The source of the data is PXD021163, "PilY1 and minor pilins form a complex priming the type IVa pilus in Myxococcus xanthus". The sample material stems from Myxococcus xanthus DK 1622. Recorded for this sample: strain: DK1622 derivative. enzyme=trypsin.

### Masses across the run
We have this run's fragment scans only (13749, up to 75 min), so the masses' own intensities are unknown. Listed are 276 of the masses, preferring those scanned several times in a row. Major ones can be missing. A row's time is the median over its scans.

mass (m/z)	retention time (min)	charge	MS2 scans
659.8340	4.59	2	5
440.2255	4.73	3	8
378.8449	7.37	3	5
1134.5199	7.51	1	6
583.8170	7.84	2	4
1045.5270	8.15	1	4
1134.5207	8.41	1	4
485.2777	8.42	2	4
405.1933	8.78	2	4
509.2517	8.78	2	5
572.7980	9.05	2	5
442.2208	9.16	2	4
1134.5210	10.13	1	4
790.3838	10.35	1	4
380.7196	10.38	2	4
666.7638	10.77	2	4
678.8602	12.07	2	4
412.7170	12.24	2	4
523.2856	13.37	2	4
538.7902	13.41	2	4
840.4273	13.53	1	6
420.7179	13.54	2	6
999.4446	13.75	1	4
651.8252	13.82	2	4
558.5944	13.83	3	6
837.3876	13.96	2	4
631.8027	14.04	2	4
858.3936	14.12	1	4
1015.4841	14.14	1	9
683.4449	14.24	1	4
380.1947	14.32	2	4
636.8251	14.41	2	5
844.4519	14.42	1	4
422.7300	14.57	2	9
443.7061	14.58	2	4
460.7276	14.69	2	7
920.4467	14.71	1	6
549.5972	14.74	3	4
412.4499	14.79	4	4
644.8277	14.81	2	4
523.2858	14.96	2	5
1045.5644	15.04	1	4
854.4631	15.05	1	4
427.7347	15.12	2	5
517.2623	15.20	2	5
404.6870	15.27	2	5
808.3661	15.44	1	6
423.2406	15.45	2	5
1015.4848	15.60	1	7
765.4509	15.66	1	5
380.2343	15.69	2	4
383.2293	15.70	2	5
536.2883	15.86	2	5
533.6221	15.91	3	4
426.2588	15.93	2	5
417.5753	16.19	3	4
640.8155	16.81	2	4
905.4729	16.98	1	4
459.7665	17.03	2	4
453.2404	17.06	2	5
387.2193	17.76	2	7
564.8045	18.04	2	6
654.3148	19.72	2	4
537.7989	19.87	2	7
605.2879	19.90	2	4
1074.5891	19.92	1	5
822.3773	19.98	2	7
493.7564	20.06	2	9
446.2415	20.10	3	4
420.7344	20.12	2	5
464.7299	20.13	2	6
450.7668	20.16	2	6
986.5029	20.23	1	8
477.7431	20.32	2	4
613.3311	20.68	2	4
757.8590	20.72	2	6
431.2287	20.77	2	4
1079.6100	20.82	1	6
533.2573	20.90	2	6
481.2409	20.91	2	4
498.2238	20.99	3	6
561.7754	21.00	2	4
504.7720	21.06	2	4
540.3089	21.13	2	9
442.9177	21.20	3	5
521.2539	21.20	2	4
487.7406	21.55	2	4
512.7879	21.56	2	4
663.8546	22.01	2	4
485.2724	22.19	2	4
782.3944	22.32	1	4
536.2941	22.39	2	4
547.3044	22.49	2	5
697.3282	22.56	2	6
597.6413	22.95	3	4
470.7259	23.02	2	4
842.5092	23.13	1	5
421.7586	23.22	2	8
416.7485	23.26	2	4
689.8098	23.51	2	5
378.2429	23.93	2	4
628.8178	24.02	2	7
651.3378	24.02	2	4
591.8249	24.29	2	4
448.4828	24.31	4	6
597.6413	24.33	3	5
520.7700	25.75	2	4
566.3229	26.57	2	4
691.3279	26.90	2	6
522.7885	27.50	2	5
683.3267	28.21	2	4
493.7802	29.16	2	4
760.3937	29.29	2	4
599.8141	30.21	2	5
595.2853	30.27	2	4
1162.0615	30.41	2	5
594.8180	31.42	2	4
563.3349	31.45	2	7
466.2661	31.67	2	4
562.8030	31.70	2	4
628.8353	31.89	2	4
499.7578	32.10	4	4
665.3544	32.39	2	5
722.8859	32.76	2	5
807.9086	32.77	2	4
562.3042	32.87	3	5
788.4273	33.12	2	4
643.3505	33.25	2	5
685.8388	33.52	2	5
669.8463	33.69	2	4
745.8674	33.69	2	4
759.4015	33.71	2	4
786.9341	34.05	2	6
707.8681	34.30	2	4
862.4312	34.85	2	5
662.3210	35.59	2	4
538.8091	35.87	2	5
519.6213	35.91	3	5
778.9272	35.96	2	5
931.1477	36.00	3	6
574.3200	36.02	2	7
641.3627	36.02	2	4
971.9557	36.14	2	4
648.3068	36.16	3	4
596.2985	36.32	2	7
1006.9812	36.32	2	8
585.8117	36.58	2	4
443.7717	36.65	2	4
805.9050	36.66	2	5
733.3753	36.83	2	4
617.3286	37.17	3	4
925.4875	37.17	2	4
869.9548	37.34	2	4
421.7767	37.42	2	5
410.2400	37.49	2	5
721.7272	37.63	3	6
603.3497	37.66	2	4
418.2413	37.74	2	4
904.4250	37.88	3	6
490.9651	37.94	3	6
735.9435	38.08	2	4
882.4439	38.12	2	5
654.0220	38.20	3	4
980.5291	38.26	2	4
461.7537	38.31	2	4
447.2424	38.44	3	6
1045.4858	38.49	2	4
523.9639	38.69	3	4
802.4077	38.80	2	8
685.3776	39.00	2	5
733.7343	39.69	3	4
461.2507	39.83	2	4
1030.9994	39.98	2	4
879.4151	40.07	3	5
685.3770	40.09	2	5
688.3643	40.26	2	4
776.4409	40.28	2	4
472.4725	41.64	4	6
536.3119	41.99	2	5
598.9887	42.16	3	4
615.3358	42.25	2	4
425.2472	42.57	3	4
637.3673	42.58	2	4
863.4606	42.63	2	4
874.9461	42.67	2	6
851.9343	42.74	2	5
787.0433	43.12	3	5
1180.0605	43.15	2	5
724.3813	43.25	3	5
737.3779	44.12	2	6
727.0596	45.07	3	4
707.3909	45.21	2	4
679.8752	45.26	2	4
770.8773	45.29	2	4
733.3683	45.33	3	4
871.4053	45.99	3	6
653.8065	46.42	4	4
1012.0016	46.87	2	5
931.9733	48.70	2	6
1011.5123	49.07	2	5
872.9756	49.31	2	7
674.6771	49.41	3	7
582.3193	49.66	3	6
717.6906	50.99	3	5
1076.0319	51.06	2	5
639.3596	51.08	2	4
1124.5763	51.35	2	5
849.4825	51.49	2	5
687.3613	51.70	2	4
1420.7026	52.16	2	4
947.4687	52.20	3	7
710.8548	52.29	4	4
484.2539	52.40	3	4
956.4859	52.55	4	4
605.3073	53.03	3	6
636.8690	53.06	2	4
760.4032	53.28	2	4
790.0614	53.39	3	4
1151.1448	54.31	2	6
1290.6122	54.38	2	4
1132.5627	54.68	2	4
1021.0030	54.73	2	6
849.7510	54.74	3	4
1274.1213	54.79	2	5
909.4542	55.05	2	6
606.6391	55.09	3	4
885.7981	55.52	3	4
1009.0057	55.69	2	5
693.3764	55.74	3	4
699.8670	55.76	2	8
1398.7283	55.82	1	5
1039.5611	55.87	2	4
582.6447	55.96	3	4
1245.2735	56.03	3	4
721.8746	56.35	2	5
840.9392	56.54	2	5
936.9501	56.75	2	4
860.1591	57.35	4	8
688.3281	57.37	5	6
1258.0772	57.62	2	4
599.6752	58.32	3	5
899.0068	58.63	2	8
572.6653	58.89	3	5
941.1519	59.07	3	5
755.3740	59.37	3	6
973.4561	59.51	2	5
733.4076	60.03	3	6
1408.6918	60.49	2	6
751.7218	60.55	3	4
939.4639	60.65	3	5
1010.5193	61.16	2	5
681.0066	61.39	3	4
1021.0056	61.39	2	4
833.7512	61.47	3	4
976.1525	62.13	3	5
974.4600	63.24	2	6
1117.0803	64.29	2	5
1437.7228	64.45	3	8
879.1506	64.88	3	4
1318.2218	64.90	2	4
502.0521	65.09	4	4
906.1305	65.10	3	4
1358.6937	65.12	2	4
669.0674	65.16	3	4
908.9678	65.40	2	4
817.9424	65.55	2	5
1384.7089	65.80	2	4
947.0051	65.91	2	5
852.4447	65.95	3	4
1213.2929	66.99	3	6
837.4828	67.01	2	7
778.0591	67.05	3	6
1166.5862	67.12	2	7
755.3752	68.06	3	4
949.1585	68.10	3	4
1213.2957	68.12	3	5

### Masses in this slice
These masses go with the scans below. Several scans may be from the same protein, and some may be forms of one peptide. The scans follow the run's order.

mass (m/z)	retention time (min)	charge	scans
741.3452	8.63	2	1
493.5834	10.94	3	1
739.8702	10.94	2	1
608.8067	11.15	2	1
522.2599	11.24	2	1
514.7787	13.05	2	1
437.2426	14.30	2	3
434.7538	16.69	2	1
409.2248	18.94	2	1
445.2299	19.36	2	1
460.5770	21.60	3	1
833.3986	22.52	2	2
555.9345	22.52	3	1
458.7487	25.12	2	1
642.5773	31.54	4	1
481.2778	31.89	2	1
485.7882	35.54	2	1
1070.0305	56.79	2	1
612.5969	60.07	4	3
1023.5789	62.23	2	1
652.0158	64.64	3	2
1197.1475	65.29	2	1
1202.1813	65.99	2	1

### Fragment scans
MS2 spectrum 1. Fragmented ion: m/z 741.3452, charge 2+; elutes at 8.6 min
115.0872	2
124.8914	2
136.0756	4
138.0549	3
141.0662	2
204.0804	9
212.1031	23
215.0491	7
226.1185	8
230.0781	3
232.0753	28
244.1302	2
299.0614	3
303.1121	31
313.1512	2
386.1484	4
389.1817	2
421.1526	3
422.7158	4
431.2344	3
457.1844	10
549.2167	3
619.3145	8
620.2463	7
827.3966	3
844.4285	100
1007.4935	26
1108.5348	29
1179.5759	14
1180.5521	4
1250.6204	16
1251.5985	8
Possible identities:
1. AC(cam)AATYPQSTGAQR	99%
Source protein: Alpha-2-macroglobulin (MXAN_2974, Q1D840)
Matched peaks:
844.4285,y8+
303.1121,b3+
1108.5348,y10+
232.0753,b2+
1007.4935,y9+
1250.6204,y12+
1179.5759,y11+
457.1844,b5-H2O+
204.0804,a2+
619.3145,y6+
226.1185,int. PQ
620.2463,b6-H2O+
422.7158,y8++
136.0756,Y immonium
827.3966,y8-NH3+
431.2344,y4+
244.1302,int. AAT
389.1817,int. YPQ
313.1512,int. PQS

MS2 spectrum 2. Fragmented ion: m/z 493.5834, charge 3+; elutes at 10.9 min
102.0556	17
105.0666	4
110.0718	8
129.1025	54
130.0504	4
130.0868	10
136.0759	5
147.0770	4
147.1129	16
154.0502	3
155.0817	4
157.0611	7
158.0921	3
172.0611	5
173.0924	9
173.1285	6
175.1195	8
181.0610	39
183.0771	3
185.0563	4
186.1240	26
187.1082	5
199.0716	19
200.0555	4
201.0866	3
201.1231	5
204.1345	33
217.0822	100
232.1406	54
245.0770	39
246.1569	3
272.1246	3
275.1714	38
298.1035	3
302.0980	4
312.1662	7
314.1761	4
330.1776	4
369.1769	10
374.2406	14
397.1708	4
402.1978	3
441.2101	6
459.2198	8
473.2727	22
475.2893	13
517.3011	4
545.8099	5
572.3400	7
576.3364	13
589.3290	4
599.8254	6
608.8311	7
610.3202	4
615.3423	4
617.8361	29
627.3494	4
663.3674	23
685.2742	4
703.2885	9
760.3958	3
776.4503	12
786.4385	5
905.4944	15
Possible identities:
1. DEGSGKELSTTVAGK	99%
Source protein: Lipoprotein (MXAN_6658, Q1CXU8)
Matched peaks:
217.0822,a2+
129.1025,y1-H2O+
245.0770,b2+
275.1714,y3+
204.1345,y2+
617.8361,y13++
186.1240,y2-H2O+
663.3674,y7+
102.0556,E immonium
147.1129,y1+
905.4944,y9+
374.2406,y4+
475.2893,y5+
576.3364,y6+
776.4503,y8+
130.0868,y1-NH3+
703.2885,b7+
608.8311,y13-H2O++
173.1285,int. LS-CO
545.8099,y11++
187.1082,y2-NH3+
201.1231,int. LS
302.0980,b3+
589.3290,y12++
330.1776,int. GSGK
685.2742,b7-H2O+
517.3011,y10++
402.1978,int. SGKE

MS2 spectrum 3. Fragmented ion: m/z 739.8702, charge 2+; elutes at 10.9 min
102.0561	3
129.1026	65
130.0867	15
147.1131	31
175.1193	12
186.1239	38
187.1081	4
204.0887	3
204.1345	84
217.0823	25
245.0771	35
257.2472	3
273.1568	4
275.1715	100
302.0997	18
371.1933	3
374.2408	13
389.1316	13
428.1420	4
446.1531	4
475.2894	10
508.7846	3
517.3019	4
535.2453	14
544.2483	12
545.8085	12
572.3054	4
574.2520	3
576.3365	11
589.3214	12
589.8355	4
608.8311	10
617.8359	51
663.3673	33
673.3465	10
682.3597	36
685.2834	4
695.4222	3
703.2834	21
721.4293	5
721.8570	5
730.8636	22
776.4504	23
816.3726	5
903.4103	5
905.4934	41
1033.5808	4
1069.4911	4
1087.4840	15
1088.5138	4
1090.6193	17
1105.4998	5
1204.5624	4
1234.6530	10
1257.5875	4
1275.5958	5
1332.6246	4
The same neutral mass as scan 2, at another charge and at about the same time. Shared peaks include that scan's y6+, y7+, y8+, y9+, y10++, y11++, y12++ and y13++.
Possible identities:
1. DEGSGKELSTTVAGK	99%
Source protein: Lipoprotein (MXAN_6658, Q1CXU8)
Matched peaks:
275.1715,y3+
204.1345,y2+
129.1026,y1-H2O+
617.8359,y13++
905.4934,y9+
186.1239,y2-H2O+
682.3597,y14++
245.0771,b2+
663.3673,y7+
147.1131,y1+
217.0823,a2+
776.4504,y8+
730.8636,precursor-H2O++
703.2834,b7+
302.0997,b3+
1090.6193,y11+
1087.4840,b11-H2O+
130.0867,y1-NH3+
374.2408,y4+
389.1316,b4+
545.8085,y11++
544.2483,b11-H2O++
589.3214,y12++
576.3365,y6+
1234.6530,y13+
608.8311,y13-H2O++
475.2894,y5+
673.3465,y14-H2O++
1275.5958,b13+
1105.4998,b11+
816.3726,b8+
903.4103,b9+
428.1420,b5-H2O+
685.2834,b7-H2O+
187.1081,y2-NH3+
273.1568,int. SGK
1033.5808,y10+
1257.5875,b13-H2O+
446.1531,b5+
517.3019,y10++
1204.5624,b12+
1332.6246,b14+
574.2520,b6+
508.7846,y10-NH3++
102.0561,E immonium

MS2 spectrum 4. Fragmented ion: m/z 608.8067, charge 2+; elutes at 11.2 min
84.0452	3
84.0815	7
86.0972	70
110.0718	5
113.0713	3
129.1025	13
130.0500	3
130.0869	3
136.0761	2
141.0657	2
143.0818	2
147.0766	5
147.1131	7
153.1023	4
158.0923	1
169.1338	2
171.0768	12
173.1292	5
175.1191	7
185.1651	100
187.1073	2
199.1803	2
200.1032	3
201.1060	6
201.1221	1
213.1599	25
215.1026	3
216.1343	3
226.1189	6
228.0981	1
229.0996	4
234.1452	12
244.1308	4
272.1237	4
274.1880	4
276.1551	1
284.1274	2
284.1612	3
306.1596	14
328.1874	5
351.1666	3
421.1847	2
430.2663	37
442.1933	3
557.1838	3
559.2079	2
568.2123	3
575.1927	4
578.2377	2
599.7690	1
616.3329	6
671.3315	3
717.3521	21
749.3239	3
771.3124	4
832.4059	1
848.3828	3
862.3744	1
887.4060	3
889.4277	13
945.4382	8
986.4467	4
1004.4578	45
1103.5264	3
Possible identities:
1. LVDGDTGEPVSK	99%
Source protein: Alpha-2-macroglobulin (MXAN_2974, Q1D840)
Matched peaks:
185.1651,a2+
86.0972,L/I immonium
1004.4578,y10+
430.2663,y4+
213.1599,b2+
129.1025,y1-H2O+
889.4277,y9+
234.1452,y2+
84.0815,K-NH3 immonium
147.1131,y1+
616.3329,y6+
328.1874,b3+
272.1237,int. VDG
986.4467,y10-H2O+
1103.5264,y11+
215.1026,int. VD
216.1343,y2-H2O+
130.0869,y1-NH3+
284.1612,int. PVS
84.0452,E-H2O immonium
187.1073,int. VS
832.4059,y8+

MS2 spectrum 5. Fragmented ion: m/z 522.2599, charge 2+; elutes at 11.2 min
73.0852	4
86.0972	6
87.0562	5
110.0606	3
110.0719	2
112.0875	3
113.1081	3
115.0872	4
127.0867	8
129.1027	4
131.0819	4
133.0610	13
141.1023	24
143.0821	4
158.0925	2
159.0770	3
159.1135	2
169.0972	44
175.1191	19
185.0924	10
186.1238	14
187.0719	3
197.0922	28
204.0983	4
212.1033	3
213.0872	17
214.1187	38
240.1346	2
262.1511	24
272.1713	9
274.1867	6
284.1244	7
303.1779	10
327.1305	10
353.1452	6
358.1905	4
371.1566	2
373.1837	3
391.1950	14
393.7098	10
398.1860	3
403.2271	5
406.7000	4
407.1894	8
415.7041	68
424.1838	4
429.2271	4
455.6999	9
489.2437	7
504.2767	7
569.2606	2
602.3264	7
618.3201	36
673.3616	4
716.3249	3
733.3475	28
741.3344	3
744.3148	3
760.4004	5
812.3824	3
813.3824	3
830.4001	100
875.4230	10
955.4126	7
Possible identities:
1. VNPDNLESR	99%
Source protein: Tetratricopeptide repeat protein (MXAN_2465, Q1D9I8)
Matched peaks:
830.4001,y7+
415.7041,y7++
214.1187,b2+
618.3201,y5+
733.3475,y6+
197.0922,b2-NH3+
262.1511,y2+
175.1191,y1+
213.0872,int. PD
186.1238,a2+
391.1950,y3+
185.0924,int. PD-CO
327.1305,int. NPD
407.1894,y7-NH3++
504.2767,y4+
86.0972,L/I immonium
87.0562,N immonium
406.7000,y7-H2O++
112.0875,R-NH3 immonium
716.3249,y6-NH3+
373.1837,y3-H2O+
813.3824,y7-H2O+ isotope
812.3824,y7-H2O+
212.1033,int. NP
569.2606,int. PDNLE
158.0925,y1-NH3+

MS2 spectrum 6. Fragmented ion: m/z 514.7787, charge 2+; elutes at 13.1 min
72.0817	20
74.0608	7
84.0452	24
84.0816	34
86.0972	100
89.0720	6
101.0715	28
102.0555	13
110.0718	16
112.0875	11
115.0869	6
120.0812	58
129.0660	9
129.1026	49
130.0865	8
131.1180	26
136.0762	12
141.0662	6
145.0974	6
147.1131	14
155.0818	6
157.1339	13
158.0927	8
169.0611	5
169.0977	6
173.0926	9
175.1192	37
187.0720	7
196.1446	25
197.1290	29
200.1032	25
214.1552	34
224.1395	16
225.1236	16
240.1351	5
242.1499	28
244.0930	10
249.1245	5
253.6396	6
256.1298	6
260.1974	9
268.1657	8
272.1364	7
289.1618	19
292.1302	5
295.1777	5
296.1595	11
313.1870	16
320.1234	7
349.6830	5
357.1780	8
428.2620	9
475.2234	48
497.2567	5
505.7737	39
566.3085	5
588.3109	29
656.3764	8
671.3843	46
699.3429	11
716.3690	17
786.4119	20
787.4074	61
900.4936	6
Possible identities:
1. QLAQIGENR	99%
Source protein: OmpA domain protein (MXAN_5042, Q1D2C6)
Matched peaks:
86.0972,L/I immonium
787.4074,y7+
475.2234,y4+
505.7737,precursor-H2O++
175.1192,y1+
214.1552,a2+
588.3109,y5+
101.0715,a1+
242.1499,b2+
200.1032,int. AQ
84.0452,E-H2O immonium
289.1618,y2+
716.3690,y6+
225.1236,b2-NH3+
313.1870,b3+
224.1395,b2-H2O+
102.0555,E immonium
699.3429,y6-NH3+
296.1595,b3-NH3+
112.0875,R-NH3 immonium
244.0930,int. EN
158.0927,y1-NH3+
272.1364,y2-NH3+
187.0720,int. GE
900.4936,y8+
169.0611,int. GE-H2O
349.6830,y6-H2O++
295.1777,b3-H2O+

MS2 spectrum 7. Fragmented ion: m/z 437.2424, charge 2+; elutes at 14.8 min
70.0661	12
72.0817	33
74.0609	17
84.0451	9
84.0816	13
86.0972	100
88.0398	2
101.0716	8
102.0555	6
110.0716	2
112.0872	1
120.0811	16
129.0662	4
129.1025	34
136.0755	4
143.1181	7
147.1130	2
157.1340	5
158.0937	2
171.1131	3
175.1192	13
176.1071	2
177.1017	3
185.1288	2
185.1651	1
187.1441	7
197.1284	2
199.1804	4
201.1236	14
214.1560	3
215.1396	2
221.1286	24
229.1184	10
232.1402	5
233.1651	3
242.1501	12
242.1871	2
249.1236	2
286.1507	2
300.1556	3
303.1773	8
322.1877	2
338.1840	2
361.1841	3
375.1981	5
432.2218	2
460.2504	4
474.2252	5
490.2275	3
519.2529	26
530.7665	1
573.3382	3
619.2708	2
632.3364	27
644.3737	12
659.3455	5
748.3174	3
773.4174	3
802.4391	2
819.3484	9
Possible identities:
1. AGILSEQR	99%
Source protein: OmpA domain protein (MXAN_5042, Q1D2C6)
Matched peaks:
86.0972,L/I immonium
632.3364,y5+
519.2529,y4+
175.1192,y1+
242.1501,b3+
84.0451,E-H2O immonium
303.1773,y2+
101.0716,a2+
102.0555,E immonium
129.0662,b2+
214.1560,a3+
432.2218,y3+
158.0937,y1-NH3+
802.4391,y7+
286.1507,y2-NH3+
112.0872,R-NH3 immonium
Further peaks fit a co-eluting peptide: VEALVEGR, charge 2, m/z 436.75; its peaks: b2+ 229.1184, y2+ 232.1402, b3+ 300.1556, y3+ 361.1841, y4+ 460.2504, y5+ 573.3382, y6+ 644.3737, y7+ 773.4174

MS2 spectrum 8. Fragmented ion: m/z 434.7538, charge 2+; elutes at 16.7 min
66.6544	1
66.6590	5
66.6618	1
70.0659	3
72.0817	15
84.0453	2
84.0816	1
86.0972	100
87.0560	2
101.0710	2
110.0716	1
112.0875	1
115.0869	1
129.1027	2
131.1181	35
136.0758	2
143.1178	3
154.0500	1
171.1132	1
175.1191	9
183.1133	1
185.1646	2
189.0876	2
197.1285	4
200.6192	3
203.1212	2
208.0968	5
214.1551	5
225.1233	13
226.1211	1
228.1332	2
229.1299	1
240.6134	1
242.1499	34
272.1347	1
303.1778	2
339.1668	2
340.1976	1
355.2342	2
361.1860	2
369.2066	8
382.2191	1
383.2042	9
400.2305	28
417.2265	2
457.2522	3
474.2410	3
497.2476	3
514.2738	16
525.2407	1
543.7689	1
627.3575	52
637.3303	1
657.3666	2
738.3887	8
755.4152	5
Possible identities:
1. LQLNPGAR	99%
Source protein: OmpA domain protein (MXAN_5042, Q1D2C6)
Matched peaks:
86.0972,L/I immonium
627.3575,y6+
242.1499,b2+
400.2305,y4+
514.2738,y5+
225.1233,b2-NH3+
175.1191,y1+
383.2042,y4-NH3+
738.3887,y7-NH3+
755.4152,y7+
214.1551,a2+
497.2476,y5-NH3+
70.0659,P immonium
200.6192,y4++
101.0710,Q immonium
355.2342,b3+
228.1332,int. LN
84.0453,Q-NH3 immonium
87.0560,N immonium
303.1778,y3+
226.1211,int. PGA
382.2191,y4-H2O+
112.0875,R-NH3 immonium
229.1299,y2-NH3+

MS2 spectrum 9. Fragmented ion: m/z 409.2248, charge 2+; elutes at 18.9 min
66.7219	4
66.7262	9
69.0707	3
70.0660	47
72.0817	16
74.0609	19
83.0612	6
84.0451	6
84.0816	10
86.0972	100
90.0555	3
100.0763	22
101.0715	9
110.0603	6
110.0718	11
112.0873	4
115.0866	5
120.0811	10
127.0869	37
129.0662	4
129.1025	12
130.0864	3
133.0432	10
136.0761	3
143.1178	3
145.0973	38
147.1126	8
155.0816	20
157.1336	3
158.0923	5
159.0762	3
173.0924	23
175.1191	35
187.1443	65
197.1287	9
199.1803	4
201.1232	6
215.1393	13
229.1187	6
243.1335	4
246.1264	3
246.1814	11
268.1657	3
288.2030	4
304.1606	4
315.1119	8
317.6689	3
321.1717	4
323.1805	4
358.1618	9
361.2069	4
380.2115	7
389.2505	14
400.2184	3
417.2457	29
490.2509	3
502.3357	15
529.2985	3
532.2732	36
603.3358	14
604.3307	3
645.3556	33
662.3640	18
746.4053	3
Possible identities:
1. ATLDLER	99%
Source protein: Selenide, water dikinase (selD, Q1DAT6)
Matched peaks:
86.0972,L/I immonium
145.0973,a2+
532.2732,y4+
175.1191,y1+
645.3556,y5+
417.2457,y3+
173.0924,b2+
155.0816,b2-H2O+
74.0609,T immonium
358.1618,int. DLE
84.0451,E-H2O immonium
158.0923,y1-NH3+
304.1606,y2+
112.0873,R-NH3 immonium
323.1805,y5++
746.4053,y6+
268.1657,b3-H2O+
400.2184,precursor-H2O++

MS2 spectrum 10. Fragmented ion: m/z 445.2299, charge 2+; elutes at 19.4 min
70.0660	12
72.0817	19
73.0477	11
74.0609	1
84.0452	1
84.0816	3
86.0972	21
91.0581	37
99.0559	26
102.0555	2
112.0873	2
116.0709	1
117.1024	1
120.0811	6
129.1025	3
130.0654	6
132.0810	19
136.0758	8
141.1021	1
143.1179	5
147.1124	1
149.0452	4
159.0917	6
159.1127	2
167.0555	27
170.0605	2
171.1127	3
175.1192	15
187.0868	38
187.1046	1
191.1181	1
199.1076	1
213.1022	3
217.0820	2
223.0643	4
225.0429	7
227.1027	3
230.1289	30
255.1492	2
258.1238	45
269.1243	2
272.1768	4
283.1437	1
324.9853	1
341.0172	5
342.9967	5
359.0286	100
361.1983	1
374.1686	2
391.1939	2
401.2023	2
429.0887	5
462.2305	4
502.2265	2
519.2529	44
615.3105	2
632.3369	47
Possible identities:
1. AWLGASER	99%
Source protein: tRNA(His) guanylyltransferase (MXAN_5968, Q1CZS0)
Matched peaks:
632.3369,y6+
258.1238,b2+
519.2529,y5+
230.1289,a2+
86.0972,L/I immonium
175.1192,y1+
159.0917,W immonium
462.2305,y4+
112.0873,R-NH3 immonium
374.1686,y3-NH3+
391.1939,y3+
401.2023,y7-NH3++
102.0555,E immonium
502.2265,y5-NH3+
615.3105,y6-NH3+
84.0452,E-H2O immonium

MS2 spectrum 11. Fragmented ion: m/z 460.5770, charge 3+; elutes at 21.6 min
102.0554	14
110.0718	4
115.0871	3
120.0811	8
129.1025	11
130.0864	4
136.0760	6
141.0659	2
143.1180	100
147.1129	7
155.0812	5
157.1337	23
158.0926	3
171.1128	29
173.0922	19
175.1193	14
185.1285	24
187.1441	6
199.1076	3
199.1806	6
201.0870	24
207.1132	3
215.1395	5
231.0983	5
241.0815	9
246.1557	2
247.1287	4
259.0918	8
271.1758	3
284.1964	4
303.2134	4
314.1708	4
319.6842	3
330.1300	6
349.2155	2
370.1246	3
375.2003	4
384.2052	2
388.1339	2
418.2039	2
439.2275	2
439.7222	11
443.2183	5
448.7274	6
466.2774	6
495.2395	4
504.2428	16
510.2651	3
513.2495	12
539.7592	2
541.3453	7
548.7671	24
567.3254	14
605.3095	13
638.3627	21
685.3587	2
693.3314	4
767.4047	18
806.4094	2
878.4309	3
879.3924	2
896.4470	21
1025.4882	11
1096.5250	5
Possible identities:
1. GLLAEEEATYRK	99%
Source protein: Tetratricopeptide repeat protein (MXAN_2465, Q1D9I8)
Matched peaks:
143.1180,a2+
171.1128,b2+
548.7671,y9++
185.1285,int. LA
201.0870,int. AE
157.1337,int. LA-CO
638.3627,y5+
896.4470,y7+
173.0922,int. AT
767.4047,y6+
504.2428,y8-H2O++
102.0554,E immonium
567.3254,y4+
605.3095,y10++
513.2495,y8++
1025.4882,y8+
439.7222,y7-H2O++
129.1025,y1-H2O+
241.0815,int. EE-H2O
259.0918,int. EE
147.1129,y1+
136.0760,Y immonium
466.2774,y3+
448.7274,y7++
330.1300,int. AEE
1096.5250,y9+
155.0812,int. AT-H2O
231.0983,int. EE-CO
130.0864,y1-NH3+
284.1964,b3+
314.1708,int. LAE
375.2003,y6-H2O++
303.2134,y2+
370.1246,int. EEE-H2O
878.4309,y7-H2O+
319.6842,y5++
539.7592,y9-H2O++
384.2052,y6++
388.1339,int. EEE

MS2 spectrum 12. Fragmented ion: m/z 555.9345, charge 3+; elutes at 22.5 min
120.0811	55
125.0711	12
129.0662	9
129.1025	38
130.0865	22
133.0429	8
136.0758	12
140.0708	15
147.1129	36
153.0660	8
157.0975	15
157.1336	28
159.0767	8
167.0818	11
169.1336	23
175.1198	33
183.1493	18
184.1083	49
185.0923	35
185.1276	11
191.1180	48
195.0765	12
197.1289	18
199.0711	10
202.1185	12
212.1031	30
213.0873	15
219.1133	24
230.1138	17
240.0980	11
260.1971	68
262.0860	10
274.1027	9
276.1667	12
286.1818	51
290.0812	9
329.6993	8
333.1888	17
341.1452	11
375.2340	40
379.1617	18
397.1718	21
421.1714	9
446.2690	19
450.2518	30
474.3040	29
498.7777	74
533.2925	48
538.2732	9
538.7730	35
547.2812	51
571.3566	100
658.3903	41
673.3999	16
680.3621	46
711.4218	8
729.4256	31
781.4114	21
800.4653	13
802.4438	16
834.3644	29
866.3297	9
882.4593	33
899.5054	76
Possible identities:
1. AFEQTC(cam)EAASPVVTR	99%
Source protein: Lipoprotein (MXAN_6658, Q1CXU8)
Matched peaks:
571.3566,y5+
120.0811,F immonium
286.1818,y5++
191.1180,a2+
658.3903,y6+
375.2340,y3+
175.1198,y1+
729.4256,y7+
474.3040,y4+
219.1133,b2+
800.4653,y8+
276.1667,y2+
866.3297,b7+
133.0429,C(cam) immonium
711.4218,y7-H2O+
329.6993,y6++
Further peaks fit a co-eluting peptide: QTTTFSADLK, charge 2, m/z 556.29; its peaks: y1+ 147.1129, b2+ 230.1138, y2+ 260.1971, y5+ 533.2925, y6+ 680.3621, y7+ 781.4114, y8+ 882.4593

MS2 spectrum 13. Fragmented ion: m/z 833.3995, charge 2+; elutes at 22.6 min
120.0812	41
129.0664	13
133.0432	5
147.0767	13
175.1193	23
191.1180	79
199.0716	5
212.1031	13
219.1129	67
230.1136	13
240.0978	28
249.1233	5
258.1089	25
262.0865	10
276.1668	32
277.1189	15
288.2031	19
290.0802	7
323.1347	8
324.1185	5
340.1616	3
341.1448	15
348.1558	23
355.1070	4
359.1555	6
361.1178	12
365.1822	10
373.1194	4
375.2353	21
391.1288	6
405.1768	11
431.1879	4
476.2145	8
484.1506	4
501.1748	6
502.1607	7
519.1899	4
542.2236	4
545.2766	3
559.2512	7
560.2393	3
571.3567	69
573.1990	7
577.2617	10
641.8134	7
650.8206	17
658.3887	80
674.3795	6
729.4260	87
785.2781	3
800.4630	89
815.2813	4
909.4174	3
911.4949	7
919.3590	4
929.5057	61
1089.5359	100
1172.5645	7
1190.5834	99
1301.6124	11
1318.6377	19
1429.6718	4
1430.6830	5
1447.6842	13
The same neutral mass as scan 12, at another charge and at about the same time. The peaks in common include scan 12's b2+, y1+, y2+, y3+, y5+, y6+, y7+ and y8+.
Possible identities:
1. AFEQTC(cam)EAASPVVTR	99%
Source protein: Lipoprotein (MXAN_6658, Q1CXU8)
Matched peaks:
1089.5359,y10+
1190.5834,y11+
800.4630,y8+
729.4260,y7+
658.3887,y6+
191.1180,a2+
571.3567,y5+
219.1129,b2+
929.5057,y9+
120.0812,F immonium
276.1668,y2+
240.0978,int. EQ-H2O
258.1089,int. EQ
348.1558,b3+
175.1193,y1+
375.2353,y3+
1318.6377,y12+
650.8206,y12-H2O++
277.1189,int. FE
341.1448,int. EQT-H2O
1447.6842,y13+
212.1031,int. QT-H2O
230.1136,int. QT
361.1178,int. C(cam)EA
405.1768,int. FEQ
1301.6124,y12-NH3+
262.0865,int. TC(cam)
577.2617,b5+
476.2145,b4+
911.4949,y9-H2O+
559.2512,b5-H2O+
1172.5645,y11-H2O+
290.0802,int. C(cam)E
359.1555,int. EQT
391.1288,int. TC(cam)E
133.0432,C(cam) immonium
249.1233,int. FE-CO
1430.6830,y13-H2O+ isotope
919.3590,b8-H2O+
373.1194,int. TC(cam)E-H2O
519.1899,int. EQTC(cam)
1429.6718,y13-H2O+
560.2393,b5-NH3+
545.2766,y10++

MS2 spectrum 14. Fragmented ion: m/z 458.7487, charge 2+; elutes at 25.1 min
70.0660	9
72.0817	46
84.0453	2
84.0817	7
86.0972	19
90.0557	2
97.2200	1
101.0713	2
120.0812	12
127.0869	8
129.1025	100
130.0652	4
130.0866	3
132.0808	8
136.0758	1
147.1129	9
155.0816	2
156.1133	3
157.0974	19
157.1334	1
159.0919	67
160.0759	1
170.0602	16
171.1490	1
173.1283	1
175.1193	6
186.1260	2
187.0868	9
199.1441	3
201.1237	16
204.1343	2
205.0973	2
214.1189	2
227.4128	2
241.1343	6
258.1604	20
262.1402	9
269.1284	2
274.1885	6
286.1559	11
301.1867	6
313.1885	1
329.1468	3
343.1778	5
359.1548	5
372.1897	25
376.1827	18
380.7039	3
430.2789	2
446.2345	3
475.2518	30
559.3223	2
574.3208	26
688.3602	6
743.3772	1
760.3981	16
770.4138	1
Possible identities:
1. GVWVVNDK	99%
Source protein: Lipoprotein (MXAN_6658, Q1CXU8)
Matched peaks:
129.1025,a2+
159.0919,W immonium
72.0817,V immonium
475.2518,y4+
574.3208,y5+
372.1897,y6-NH3++
258.1604,int. VW-CO
157.0974,b2+
376.1827,y3+
760.3981,y6+
286.1559,int. VW
262.1402,y2+
147.1129,y1+
84.0817,K-NH3 immonium
359.1548,y3-NH3+
343.1778,b3+
130.0866,y1-NH3+
380.7039,y6++
199.1441,int. VV
329.1468,int. VND
214.1189,int. VN
186.1260,int. VN-CO
171.1490,int. VV-CO
743.3772,y6-NH3+
313.1885,int. VVN

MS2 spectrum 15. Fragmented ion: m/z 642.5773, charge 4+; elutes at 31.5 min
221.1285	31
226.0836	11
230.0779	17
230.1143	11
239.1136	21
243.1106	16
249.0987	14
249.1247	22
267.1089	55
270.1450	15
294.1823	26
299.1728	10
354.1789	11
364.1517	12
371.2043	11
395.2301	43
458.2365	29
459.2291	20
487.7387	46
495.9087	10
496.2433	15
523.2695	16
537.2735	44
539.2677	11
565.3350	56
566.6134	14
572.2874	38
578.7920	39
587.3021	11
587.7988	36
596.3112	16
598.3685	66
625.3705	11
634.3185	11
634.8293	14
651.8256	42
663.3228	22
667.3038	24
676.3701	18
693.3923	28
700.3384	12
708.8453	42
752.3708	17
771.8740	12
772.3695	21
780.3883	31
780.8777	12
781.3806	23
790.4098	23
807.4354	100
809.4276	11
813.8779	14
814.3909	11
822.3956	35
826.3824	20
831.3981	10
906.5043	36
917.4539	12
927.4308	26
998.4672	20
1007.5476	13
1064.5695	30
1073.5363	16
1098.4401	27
Possible identities:
1. HEGTLELHGVTQNSGTVNQGLTFK	99%
Source protein: Lipoprotein (MXAN_6658, Q1CXU8)
Matched peaks:
807.4354,y7+
565.3350,y5+
267.1089,b2+
487.7387,b9++
537.2735,b10++
395.2301,y3+
708.8453,b13++
651.8256,b12++
578.7920,b11-H2O++
906.5043,y8+
587.7988,b11++
822.3956,b16-H2O++
780.3883,b7+
221.1285,int. TF-CO
1064.5695,y10+
693.3923,y6+
294.1823,y2+
667.3038,b6+
790.4098,y7-NH3+
249.1247,int. TF
772.3695,b15-NH3++
239.1136,a2+
459.2291,b8++
676.3701,y6-NH3+
752.3708,b14++
1073.5363,b10+
243.1106,int. QN
249.0987,b2-H2O+
1007.5476,y9+
917.4539,b8+
780.8777,b15++
700.3384,b13-NH3++
771.8740,b15-H2O++
230.1143,int. TQ
299.1728,int. QGL
831.3981,b16++

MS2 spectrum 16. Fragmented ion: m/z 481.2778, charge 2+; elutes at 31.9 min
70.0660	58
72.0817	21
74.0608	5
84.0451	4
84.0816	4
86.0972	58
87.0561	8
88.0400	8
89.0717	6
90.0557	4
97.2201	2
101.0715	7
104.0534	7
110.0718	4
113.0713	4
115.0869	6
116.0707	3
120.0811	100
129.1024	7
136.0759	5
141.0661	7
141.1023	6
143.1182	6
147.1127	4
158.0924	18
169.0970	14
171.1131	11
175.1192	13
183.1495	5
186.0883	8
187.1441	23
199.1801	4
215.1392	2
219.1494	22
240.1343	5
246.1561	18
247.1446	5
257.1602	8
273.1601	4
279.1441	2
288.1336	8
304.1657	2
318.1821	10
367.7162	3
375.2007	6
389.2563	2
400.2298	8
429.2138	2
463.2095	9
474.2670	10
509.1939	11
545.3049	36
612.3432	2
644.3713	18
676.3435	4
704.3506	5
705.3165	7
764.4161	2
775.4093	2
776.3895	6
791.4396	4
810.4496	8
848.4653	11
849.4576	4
Possible identities:
1. LGFVAVEAR	99%
Source protein: Alpha-2-macroglobulin (MXAN_2974, Q1D840)
Matched peaks:
120.0811,F immonium
86.0972,L/I immonium
545.3049,y5+
219.1494,int. FV-CO
72.0817,V immonium
246.1561,y2+
158.0924,y1-NH3+
644.3713,y6+
175.1192,y1+
171.1131,b2+
848.4653,y8+
318.1821,b3+
474.2670,y4+
375.2007,y3+
143.1182,a2+
247.1446,int. FV
84.0451,E-H2O immonium
791.4396,y7+
304.1657,int. GFV

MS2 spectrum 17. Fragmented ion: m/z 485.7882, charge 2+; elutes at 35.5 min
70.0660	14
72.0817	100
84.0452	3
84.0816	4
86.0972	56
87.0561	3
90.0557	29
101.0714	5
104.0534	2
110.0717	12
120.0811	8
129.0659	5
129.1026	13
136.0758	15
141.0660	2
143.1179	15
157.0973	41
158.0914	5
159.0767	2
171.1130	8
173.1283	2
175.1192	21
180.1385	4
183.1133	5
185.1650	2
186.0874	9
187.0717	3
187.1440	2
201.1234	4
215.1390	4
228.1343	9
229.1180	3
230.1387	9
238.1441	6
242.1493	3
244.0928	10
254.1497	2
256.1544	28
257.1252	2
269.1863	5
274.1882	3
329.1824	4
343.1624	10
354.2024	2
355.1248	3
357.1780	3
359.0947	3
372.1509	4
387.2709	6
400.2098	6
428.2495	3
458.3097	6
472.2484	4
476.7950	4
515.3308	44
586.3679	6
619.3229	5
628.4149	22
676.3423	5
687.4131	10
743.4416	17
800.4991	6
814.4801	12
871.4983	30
Possible identities:
1. VGADLGALVR	99%
Source protein: OmpA domain protein (MXAN_5042, Q1D2C6)
Matched peaks:
72.0817,V immonium
86.0972,L/I immonium
515.3308,y5+
157.0973,b2+
871.4983,y9+
628.4149,y6+
175.1192,y1+
743.4416,y7+
143.1179,int. LG-CO
129.1026,a2+
814.4801,y8+
244.0928,int. GAD
343.1624,b4+
228.1343,b3+
171.1130,int. LG
458.3097,y4+
387.2709,y3+
158.0914,y1-NH3+
101.0714,int. GA-CO
129.0659,int. GA
201.1234,int. DL-CO
242.1493,int. LGA
187.0717,int. AD
357.1780,int. GADL
274.1882,y2+
229.1180,int. DL
159.0767,int. AD-CO

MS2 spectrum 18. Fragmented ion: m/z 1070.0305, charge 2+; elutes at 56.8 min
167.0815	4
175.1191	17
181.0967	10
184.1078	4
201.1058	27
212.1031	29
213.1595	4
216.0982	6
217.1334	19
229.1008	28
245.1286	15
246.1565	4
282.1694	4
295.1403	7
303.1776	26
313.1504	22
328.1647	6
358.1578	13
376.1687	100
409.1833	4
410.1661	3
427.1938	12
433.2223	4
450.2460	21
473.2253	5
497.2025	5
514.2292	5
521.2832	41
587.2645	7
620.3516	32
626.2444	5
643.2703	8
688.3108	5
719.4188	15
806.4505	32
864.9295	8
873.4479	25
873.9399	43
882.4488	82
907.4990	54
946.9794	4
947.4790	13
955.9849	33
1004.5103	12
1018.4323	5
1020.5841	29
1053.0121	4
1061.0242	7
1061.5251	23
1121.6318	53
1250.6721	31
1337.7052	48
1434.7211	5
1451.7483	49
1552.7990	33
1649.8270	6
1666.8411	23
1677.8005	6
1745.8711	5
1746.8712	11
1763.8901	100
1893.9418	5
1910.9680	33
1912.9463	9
Possible identities:
1. MPFPNTNSETLTSVVAFGAR	99%
Source protein: Lipoprotein (MXAN_6658, Q1CXU8)
Matched peaks:
376.1687,b3+
1763.8901,y17+
882.4488,y17++
907.4990,y9+
1121.6318,y11+
1451.7483,y14+
1337.7052,y13+
873.9399,y17-NH3++
521.2832,y5+
955.9849,y18++
1552.7990,y15+
1910.9680,y18+
620.3516,y6+
806.4505,y8+
1250.6721,y12+
1020.5841,y10+
212.1031,int. PN
229.1008,b2+
201.1058,a2+
303.1776,y3+
873.4479,y17-H2O++
1061.5251,precursor-NH3++
1666.8411,y16+
313.1504,int. PNT
450.2460,y4+
217.1334,int. PF-CO
175.1191,y1+
719.4188,y7+
245.1286,int. PF
358.1578,b3-H2O+
947.4790,y18-NH3++
1004.5103,y19++
427.1938,int. PNTN
1746.8712,y17-NH3+
643.2703,int. PNTNSE
1061.0242,precursor-H2O++
295.1403,int. PNT-H2O
587.2645,b5+
1649.8270,y16-NH3+
216.0982,int. NT
1745.8711,y17-H2O+
1018.4323,b9+
473.2253,b4+
514.2292,int. PNTNS
1434.7211,y14-NH3+
688.3108,b6+
946.9794,y18-H2O++
184.1078,int. PN-CO
433.2223,y4-NH3+
246.1565,y2+

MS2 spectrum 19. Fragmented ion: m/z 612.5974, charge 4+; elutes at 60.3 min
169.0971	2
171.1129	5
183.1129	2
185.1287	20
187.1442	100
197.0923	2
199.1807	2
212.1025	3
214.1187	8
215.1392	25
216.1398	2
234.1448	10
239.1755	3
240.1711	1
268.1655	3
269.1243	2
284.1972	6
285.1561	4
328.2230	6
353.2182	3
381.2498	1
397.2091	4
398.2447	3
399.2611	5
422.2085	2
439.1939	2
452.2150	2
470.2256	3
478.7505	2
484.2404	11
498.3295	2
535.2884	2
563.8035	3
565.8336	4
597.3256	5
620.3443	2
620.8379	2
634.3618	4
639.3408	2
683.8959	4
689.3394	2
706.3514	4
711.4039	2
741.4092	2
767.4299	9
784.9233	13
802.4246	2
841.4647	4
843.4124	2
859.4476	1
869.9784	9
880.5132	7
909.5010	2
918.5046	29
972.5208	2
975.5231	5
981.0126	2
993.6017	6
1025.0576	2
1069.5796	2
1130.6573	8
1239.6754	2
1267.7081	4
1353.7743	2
Possible identities:
1. TILAVNPGISDVHHLLGIISYSK	99%
Source protein: Tetratricopeptide repeat protein (MXAN_2465, Q1D9I8)
Matched peaks:
187.1442,a2+
918.5046,y17++
215.1392,b2+
185.1287,int. LA
784.9233,y14++
484.2404,y4+
234.1448,y2+
767.4299,y7+
869.9784,y16++
214.1187,int. VN
1130.6573,y10+
880.5132,y8+
993.6017,y9+
328.2230,b3+
284.1972,int. LAV
975.5231,y18++
597.3256,y5+
171.1129,int. AV
399.2611,b4+
683.8959,y12++
1267.7081,y11+
397.2091,y3+
285.1561,int. AVN
565.8336,y10++
841.4647,y15++
634.3618,y11++
470.2256,int. PGISD
268.1655,int. PGI
212.1025,int. NP
216.1398,b2+ isotope
269.1243,int. NPG
909.5010,y17-H2O++
741.4092,y13++
439.1939,int. SDVH
498.3295,b5+
1025.0576,y19++
381.2498,b4-H2O+

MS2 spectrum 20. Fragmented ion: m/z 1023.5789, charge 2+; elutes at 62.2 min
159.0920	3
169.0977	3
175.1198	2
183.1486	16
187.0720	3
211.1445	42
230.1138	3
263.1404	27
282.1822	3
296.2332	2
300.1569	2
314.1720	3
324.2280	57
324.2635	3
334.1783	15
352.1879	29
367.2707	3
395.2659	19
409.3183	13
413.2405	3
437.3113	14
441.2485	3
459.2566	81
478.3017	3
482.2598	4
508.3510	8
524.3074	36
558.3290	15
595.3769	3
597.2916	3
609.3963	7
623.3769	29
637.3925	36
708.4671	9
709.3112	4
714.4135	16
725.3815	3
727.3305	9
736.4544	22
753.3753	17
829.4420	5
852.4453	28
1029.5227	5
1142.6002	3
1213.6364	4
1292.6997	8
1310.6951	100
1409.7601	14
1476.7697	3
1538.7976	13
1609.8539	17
Possible identities:
1. IPLIAEVPALAEDGVVPGGTK	99%
Source protein: Selenide, water dikinase (selD, Q1DAT6)
Matched peaks:
1310.6951,y14+
459.2566,y5+
324.2280,b3+
211.1445,b2+
637.3925,b6+
524.3074,int. PLIAE
623.3769,int. PLIAEV
736.4544,b7+
395.2659,int. PLIA
1609.8539,y17+
714.4135,y8+
183.1486,a2+
558.3290,y6+
1409.7601,y15+
437.3113,b4+
1538.7976,y16+
409.3183,a4+
708.4671,a7+
508.3510,b5+
1292.6997,y14-H2O+
609.3963,a6+
1029.5227,y11+
829.4420,y9+
482.2598,int. PALAE
1213.6364,y13+
1142.6002,y12+
597.2916,int. PALAED
413.2405,int. IAEV
314.1720,int. IAE
441.2485,y5-H2O+
169.0977,int. PA
282.1822,int. PAL
296.2332,a3+
300.1569,int. AEV

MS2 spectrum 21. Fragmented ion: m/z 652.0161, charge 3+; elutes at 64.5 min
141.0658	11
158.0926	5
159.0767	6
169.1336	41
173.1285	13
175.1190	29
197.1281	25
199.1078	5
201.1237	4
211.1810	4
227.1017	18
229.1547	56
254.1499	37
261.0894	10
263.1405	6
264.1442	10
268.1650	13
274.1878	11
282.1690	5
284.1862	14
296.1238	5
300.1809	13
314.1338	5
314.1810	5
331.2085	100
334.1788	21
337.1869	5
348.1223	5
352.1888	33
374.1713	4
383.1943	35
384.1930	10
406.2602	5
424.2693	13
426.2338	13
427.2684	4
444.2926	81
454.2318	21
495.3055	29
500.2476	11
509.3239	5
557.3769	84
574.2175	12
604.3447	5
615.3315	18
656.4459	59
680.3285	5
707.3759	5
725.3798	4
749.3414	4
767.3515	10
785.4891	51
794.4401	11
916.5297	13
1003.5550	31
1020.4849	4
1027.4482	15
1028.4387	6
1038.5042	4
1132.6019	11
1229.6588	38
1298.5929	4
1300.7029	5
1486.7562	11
Possible identities:
1. GTLPVADAPESMEVLLGVR	99%
Source protein: OmpA domain protein (MXAN_5042, Q1D2C6)
Matched peaks:
331.2085,y3+
557.3769,y5+
444.2926,y4+
656.4459,y6+
785.4891,y7+
169.1336,int. PV-CO
1229.6588,y11+
254.1499,b3-H2O+
383.1943,int. PVAD
1003.5550,y9+
175.1190,y1+
197.1281,int. PV
454.2318,int. PVADA
227.1017,int. PE
615.3315,y11++
268.1650,int. PVA
916.5297,y8+
574.2175,int. PESME
274.1878,y2+
1486.7562,y14+
1132.6019,y10+
141.0658,b2-H2O+
261.0894,int. ME
159.0767,b2+
314.1810,y3-NH3+
707.3759,b8-H2O+
296.1238,int. PES-H2O
1300.7029,y12+
158.0926,y1-NH3+
348.1223,int. ESM
314.1338,int. PES
199.1078,int. PE-CO
725.3798,b8+
1038.5042,b11+
1298.5929,b13+
427.2684,y4-NH3+

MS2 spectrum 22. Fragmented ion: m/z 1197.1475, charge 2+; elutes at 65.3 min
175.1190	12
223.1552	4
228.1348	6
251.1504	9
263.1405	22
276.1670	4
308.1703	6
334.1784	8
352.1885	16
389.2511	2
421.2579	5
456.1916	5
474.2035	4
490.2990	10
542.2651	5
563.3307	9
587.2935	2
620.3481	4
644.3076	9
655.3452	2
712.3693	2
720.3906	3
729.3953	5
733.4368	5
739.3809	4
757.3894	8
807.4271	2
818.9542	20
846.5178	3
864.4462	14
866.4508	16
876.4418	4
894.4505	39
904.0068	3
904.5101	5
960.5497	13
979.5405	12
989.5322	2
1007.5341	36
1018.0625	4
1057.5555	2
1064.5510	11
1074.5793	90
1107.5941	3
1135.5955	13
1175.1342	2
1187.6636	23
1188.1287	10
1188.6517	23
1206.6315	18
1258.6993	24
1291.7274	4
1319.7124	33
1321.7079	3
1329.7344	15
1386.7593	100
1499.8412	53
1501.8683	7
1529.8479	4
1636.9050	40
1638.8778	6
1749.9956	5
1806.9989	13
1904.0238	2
Possible identities:
1. GGLMDLGLHLGAALPIGSTETLTR	99%
Source protein: OmpA domain protein (MXAN_5042, Q1D2C6)
Matched peaks:
1386.7593,y14+
1074.5793,y10+
1499.8412,y15+
1636.9050,y16+
894.4505,b9+
1007.5341,b10+
1319.7124,b14+
1258.6993,y12+
1187.6636,y11+
818.9542,y16++
1206.6315,b13+
866.4508,a9+
1329.7344,y13+
864.4462,y8+
1135.5955,b12+
960.5497,y19++
1806.9989,y18+
175.1190,y1+
979.5405,a10+
1064.5510,b11+
490.2990,y4+
644.3076,b7+
251.1504,int. LH
757.3894,b8+
308.1703,int. GLH
228.1348,b3+
456.1916,b5-H2O+
729.3953,a8+
904.5101,y18++ isotope
421.2579,int. LGLH
1749.9956,y17+
276.1670,y2+
1291.7274,a14+
739.3809,b8-H2O+
474.2035,b5+
876.4418,b9-H2O+
223.1552,int. LH-CO
1529.8479,b16+
1018.0625,y20++
1107.5941,a12+
904.0068,y18++
720.3906,y6+
807.4271,y7+
989.5322,b10-H2O+
1057.5555,y10-NH3+
389.2511,y3+

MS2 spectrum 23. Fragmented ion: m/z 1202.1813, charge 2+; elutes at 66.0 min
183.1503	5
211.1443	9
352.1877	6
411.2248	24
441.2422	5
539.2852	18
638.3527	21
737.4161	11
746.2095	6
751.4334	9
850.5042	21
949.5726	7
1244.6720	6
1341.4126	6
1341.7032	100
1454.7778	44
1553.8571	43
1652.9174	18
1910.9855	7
Possible identities:
1. LVPLAEGAVVLPGDEVEVQLSLR	60%
Source protein: Alpha-2-macroglobulin (MXAN_2974, Q1D840), if the peptide is right
Matched peaks:
1341.7032,y12+
1454.7778,y13+
1553.8571,y14+
411.2248,int. PLAE
850.5042,b9+
539.2852,int. PLAEGA
1652.9174,y15+
211.1443,int. PL
751.4334,b8+
949.5726,b10+
183.1503,int. PL-CO

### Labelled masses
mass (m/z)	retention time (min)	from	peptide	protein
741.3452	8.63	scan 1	AC(cam)AATYPQSTGAQR	Alpha-2-macroglobulin (Q1D840)
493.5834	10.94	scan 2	DEGSGKELSTTVAGK	Lipoprotein (Q1CXU8)
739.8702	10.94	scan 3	DEGSGKELSTTVAGK	Lipoprotein (Q1CXU8)
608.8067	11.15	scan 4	LVDGDTGEPVSK	Alpha-2-macroglobulin (Q1D840)
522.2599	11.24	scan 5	VNPDNLESR	Tetratricopeptide repeat protein (Q1D9I8)
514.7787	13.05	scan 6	QLAQIGENR	OmpA domain protein (Q1D2C6)
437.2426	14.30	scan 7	AGILSEQR	OmpA domain protein (Q1D2C6)
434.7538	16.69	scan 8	LQLNPGAR	OmpA domain protein (Q1D2C6)
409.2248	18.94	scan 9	ATLDLER	selD
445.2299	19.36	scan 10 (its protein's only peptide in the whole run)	AWLGASER	tRNA(His) guanylyltransferase (Q1CZS0) (rests on one peptide)
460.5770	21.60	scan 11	GLLAEEEATYRK	Tetratricopeptide repeat protein (Q1D9I8)
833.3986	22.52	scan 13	AFEQTC(cam)EAASPVVTR	Lipoprotein (Q1CXU8)
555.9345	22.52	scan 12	AFEQTC(cam)EAASPVVTR	Lipoprotein (Q1CXU8)
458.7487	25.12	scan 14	GVWVVNDK	Lipoprotein (Q1CXU8)
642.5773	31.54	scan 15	HEGTLELHGVTQNSGTVNQGLTFK	Lipoprotein (Q1CXU8)
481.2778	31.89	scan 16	LGFVAVEAR	Alpha-2-macroglobulin (Q1D840)
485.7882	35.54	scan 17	VGADLGALVR	OmpA domain protein (Q1D2C6)
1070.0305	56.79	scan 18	MPFPNTNSETLTSVVAFGAR	Lipoprotein (Q1CXU8)
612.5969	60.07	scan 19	TILAVNPGISDVHHLLGIISYSK	Tetratricopeptide repeat protein (Q1D9I8)
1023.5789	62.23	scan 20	IPLIAEVPALAEDGVVPGGTK	selD
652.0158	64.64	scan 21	GTLPVADAPESMEVLLGVR	OmpA domain protein (Q1D2C6)
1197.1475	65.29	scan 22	GGLMDLGLHLGAALPIGSTETLTR	OmpA domain protein (Q1D2C6)
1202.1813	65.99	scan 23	LVPLAEGAVVLPGDEVEVQLSLR (uncertain)	Alpha-2-macroglobulin (Q1D840), if the peptide is right

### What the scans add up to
- Scans 1, 4 and 16: 3 peptides of Alpha-2-macroglobulin (MXAN_2974, Q1D840). These scans cover residues 335-348, 497-508 and 801-809 of its 2008 residues. Scan 23 may belong here too.
- Scans 2, 3, 12, 13, 14, 15 and 18: 5 peptides of Lipoprotein (MXAN_6658, Q1CXU8). These scans cover residues 45-59, 87-101, 484-507, 580-587 and 613-632 of its 687 residues.
- Scans 5, 11 and 19: 3 peptides of Tetratricopeptide repeat protein (MXAN_2465, Q1D9I8). These scans cover residues 87-95, 117-139 and 241-252 of its 312 residues.
- Scans 6, 7, 8, 17, 21 and 22: 6 peptides of OmpA domain protein (MXAN_5042, Q1D2C6). These scans cover residues 63-70, 168-199, 221-230, 272-290 and 503-511 of its 640 residues.
- Scans 9 and 20: 2 peptides of Selenide, water dikinase (selD, Q1DAT6). These scans cover residues 252-279 of its 352 residues.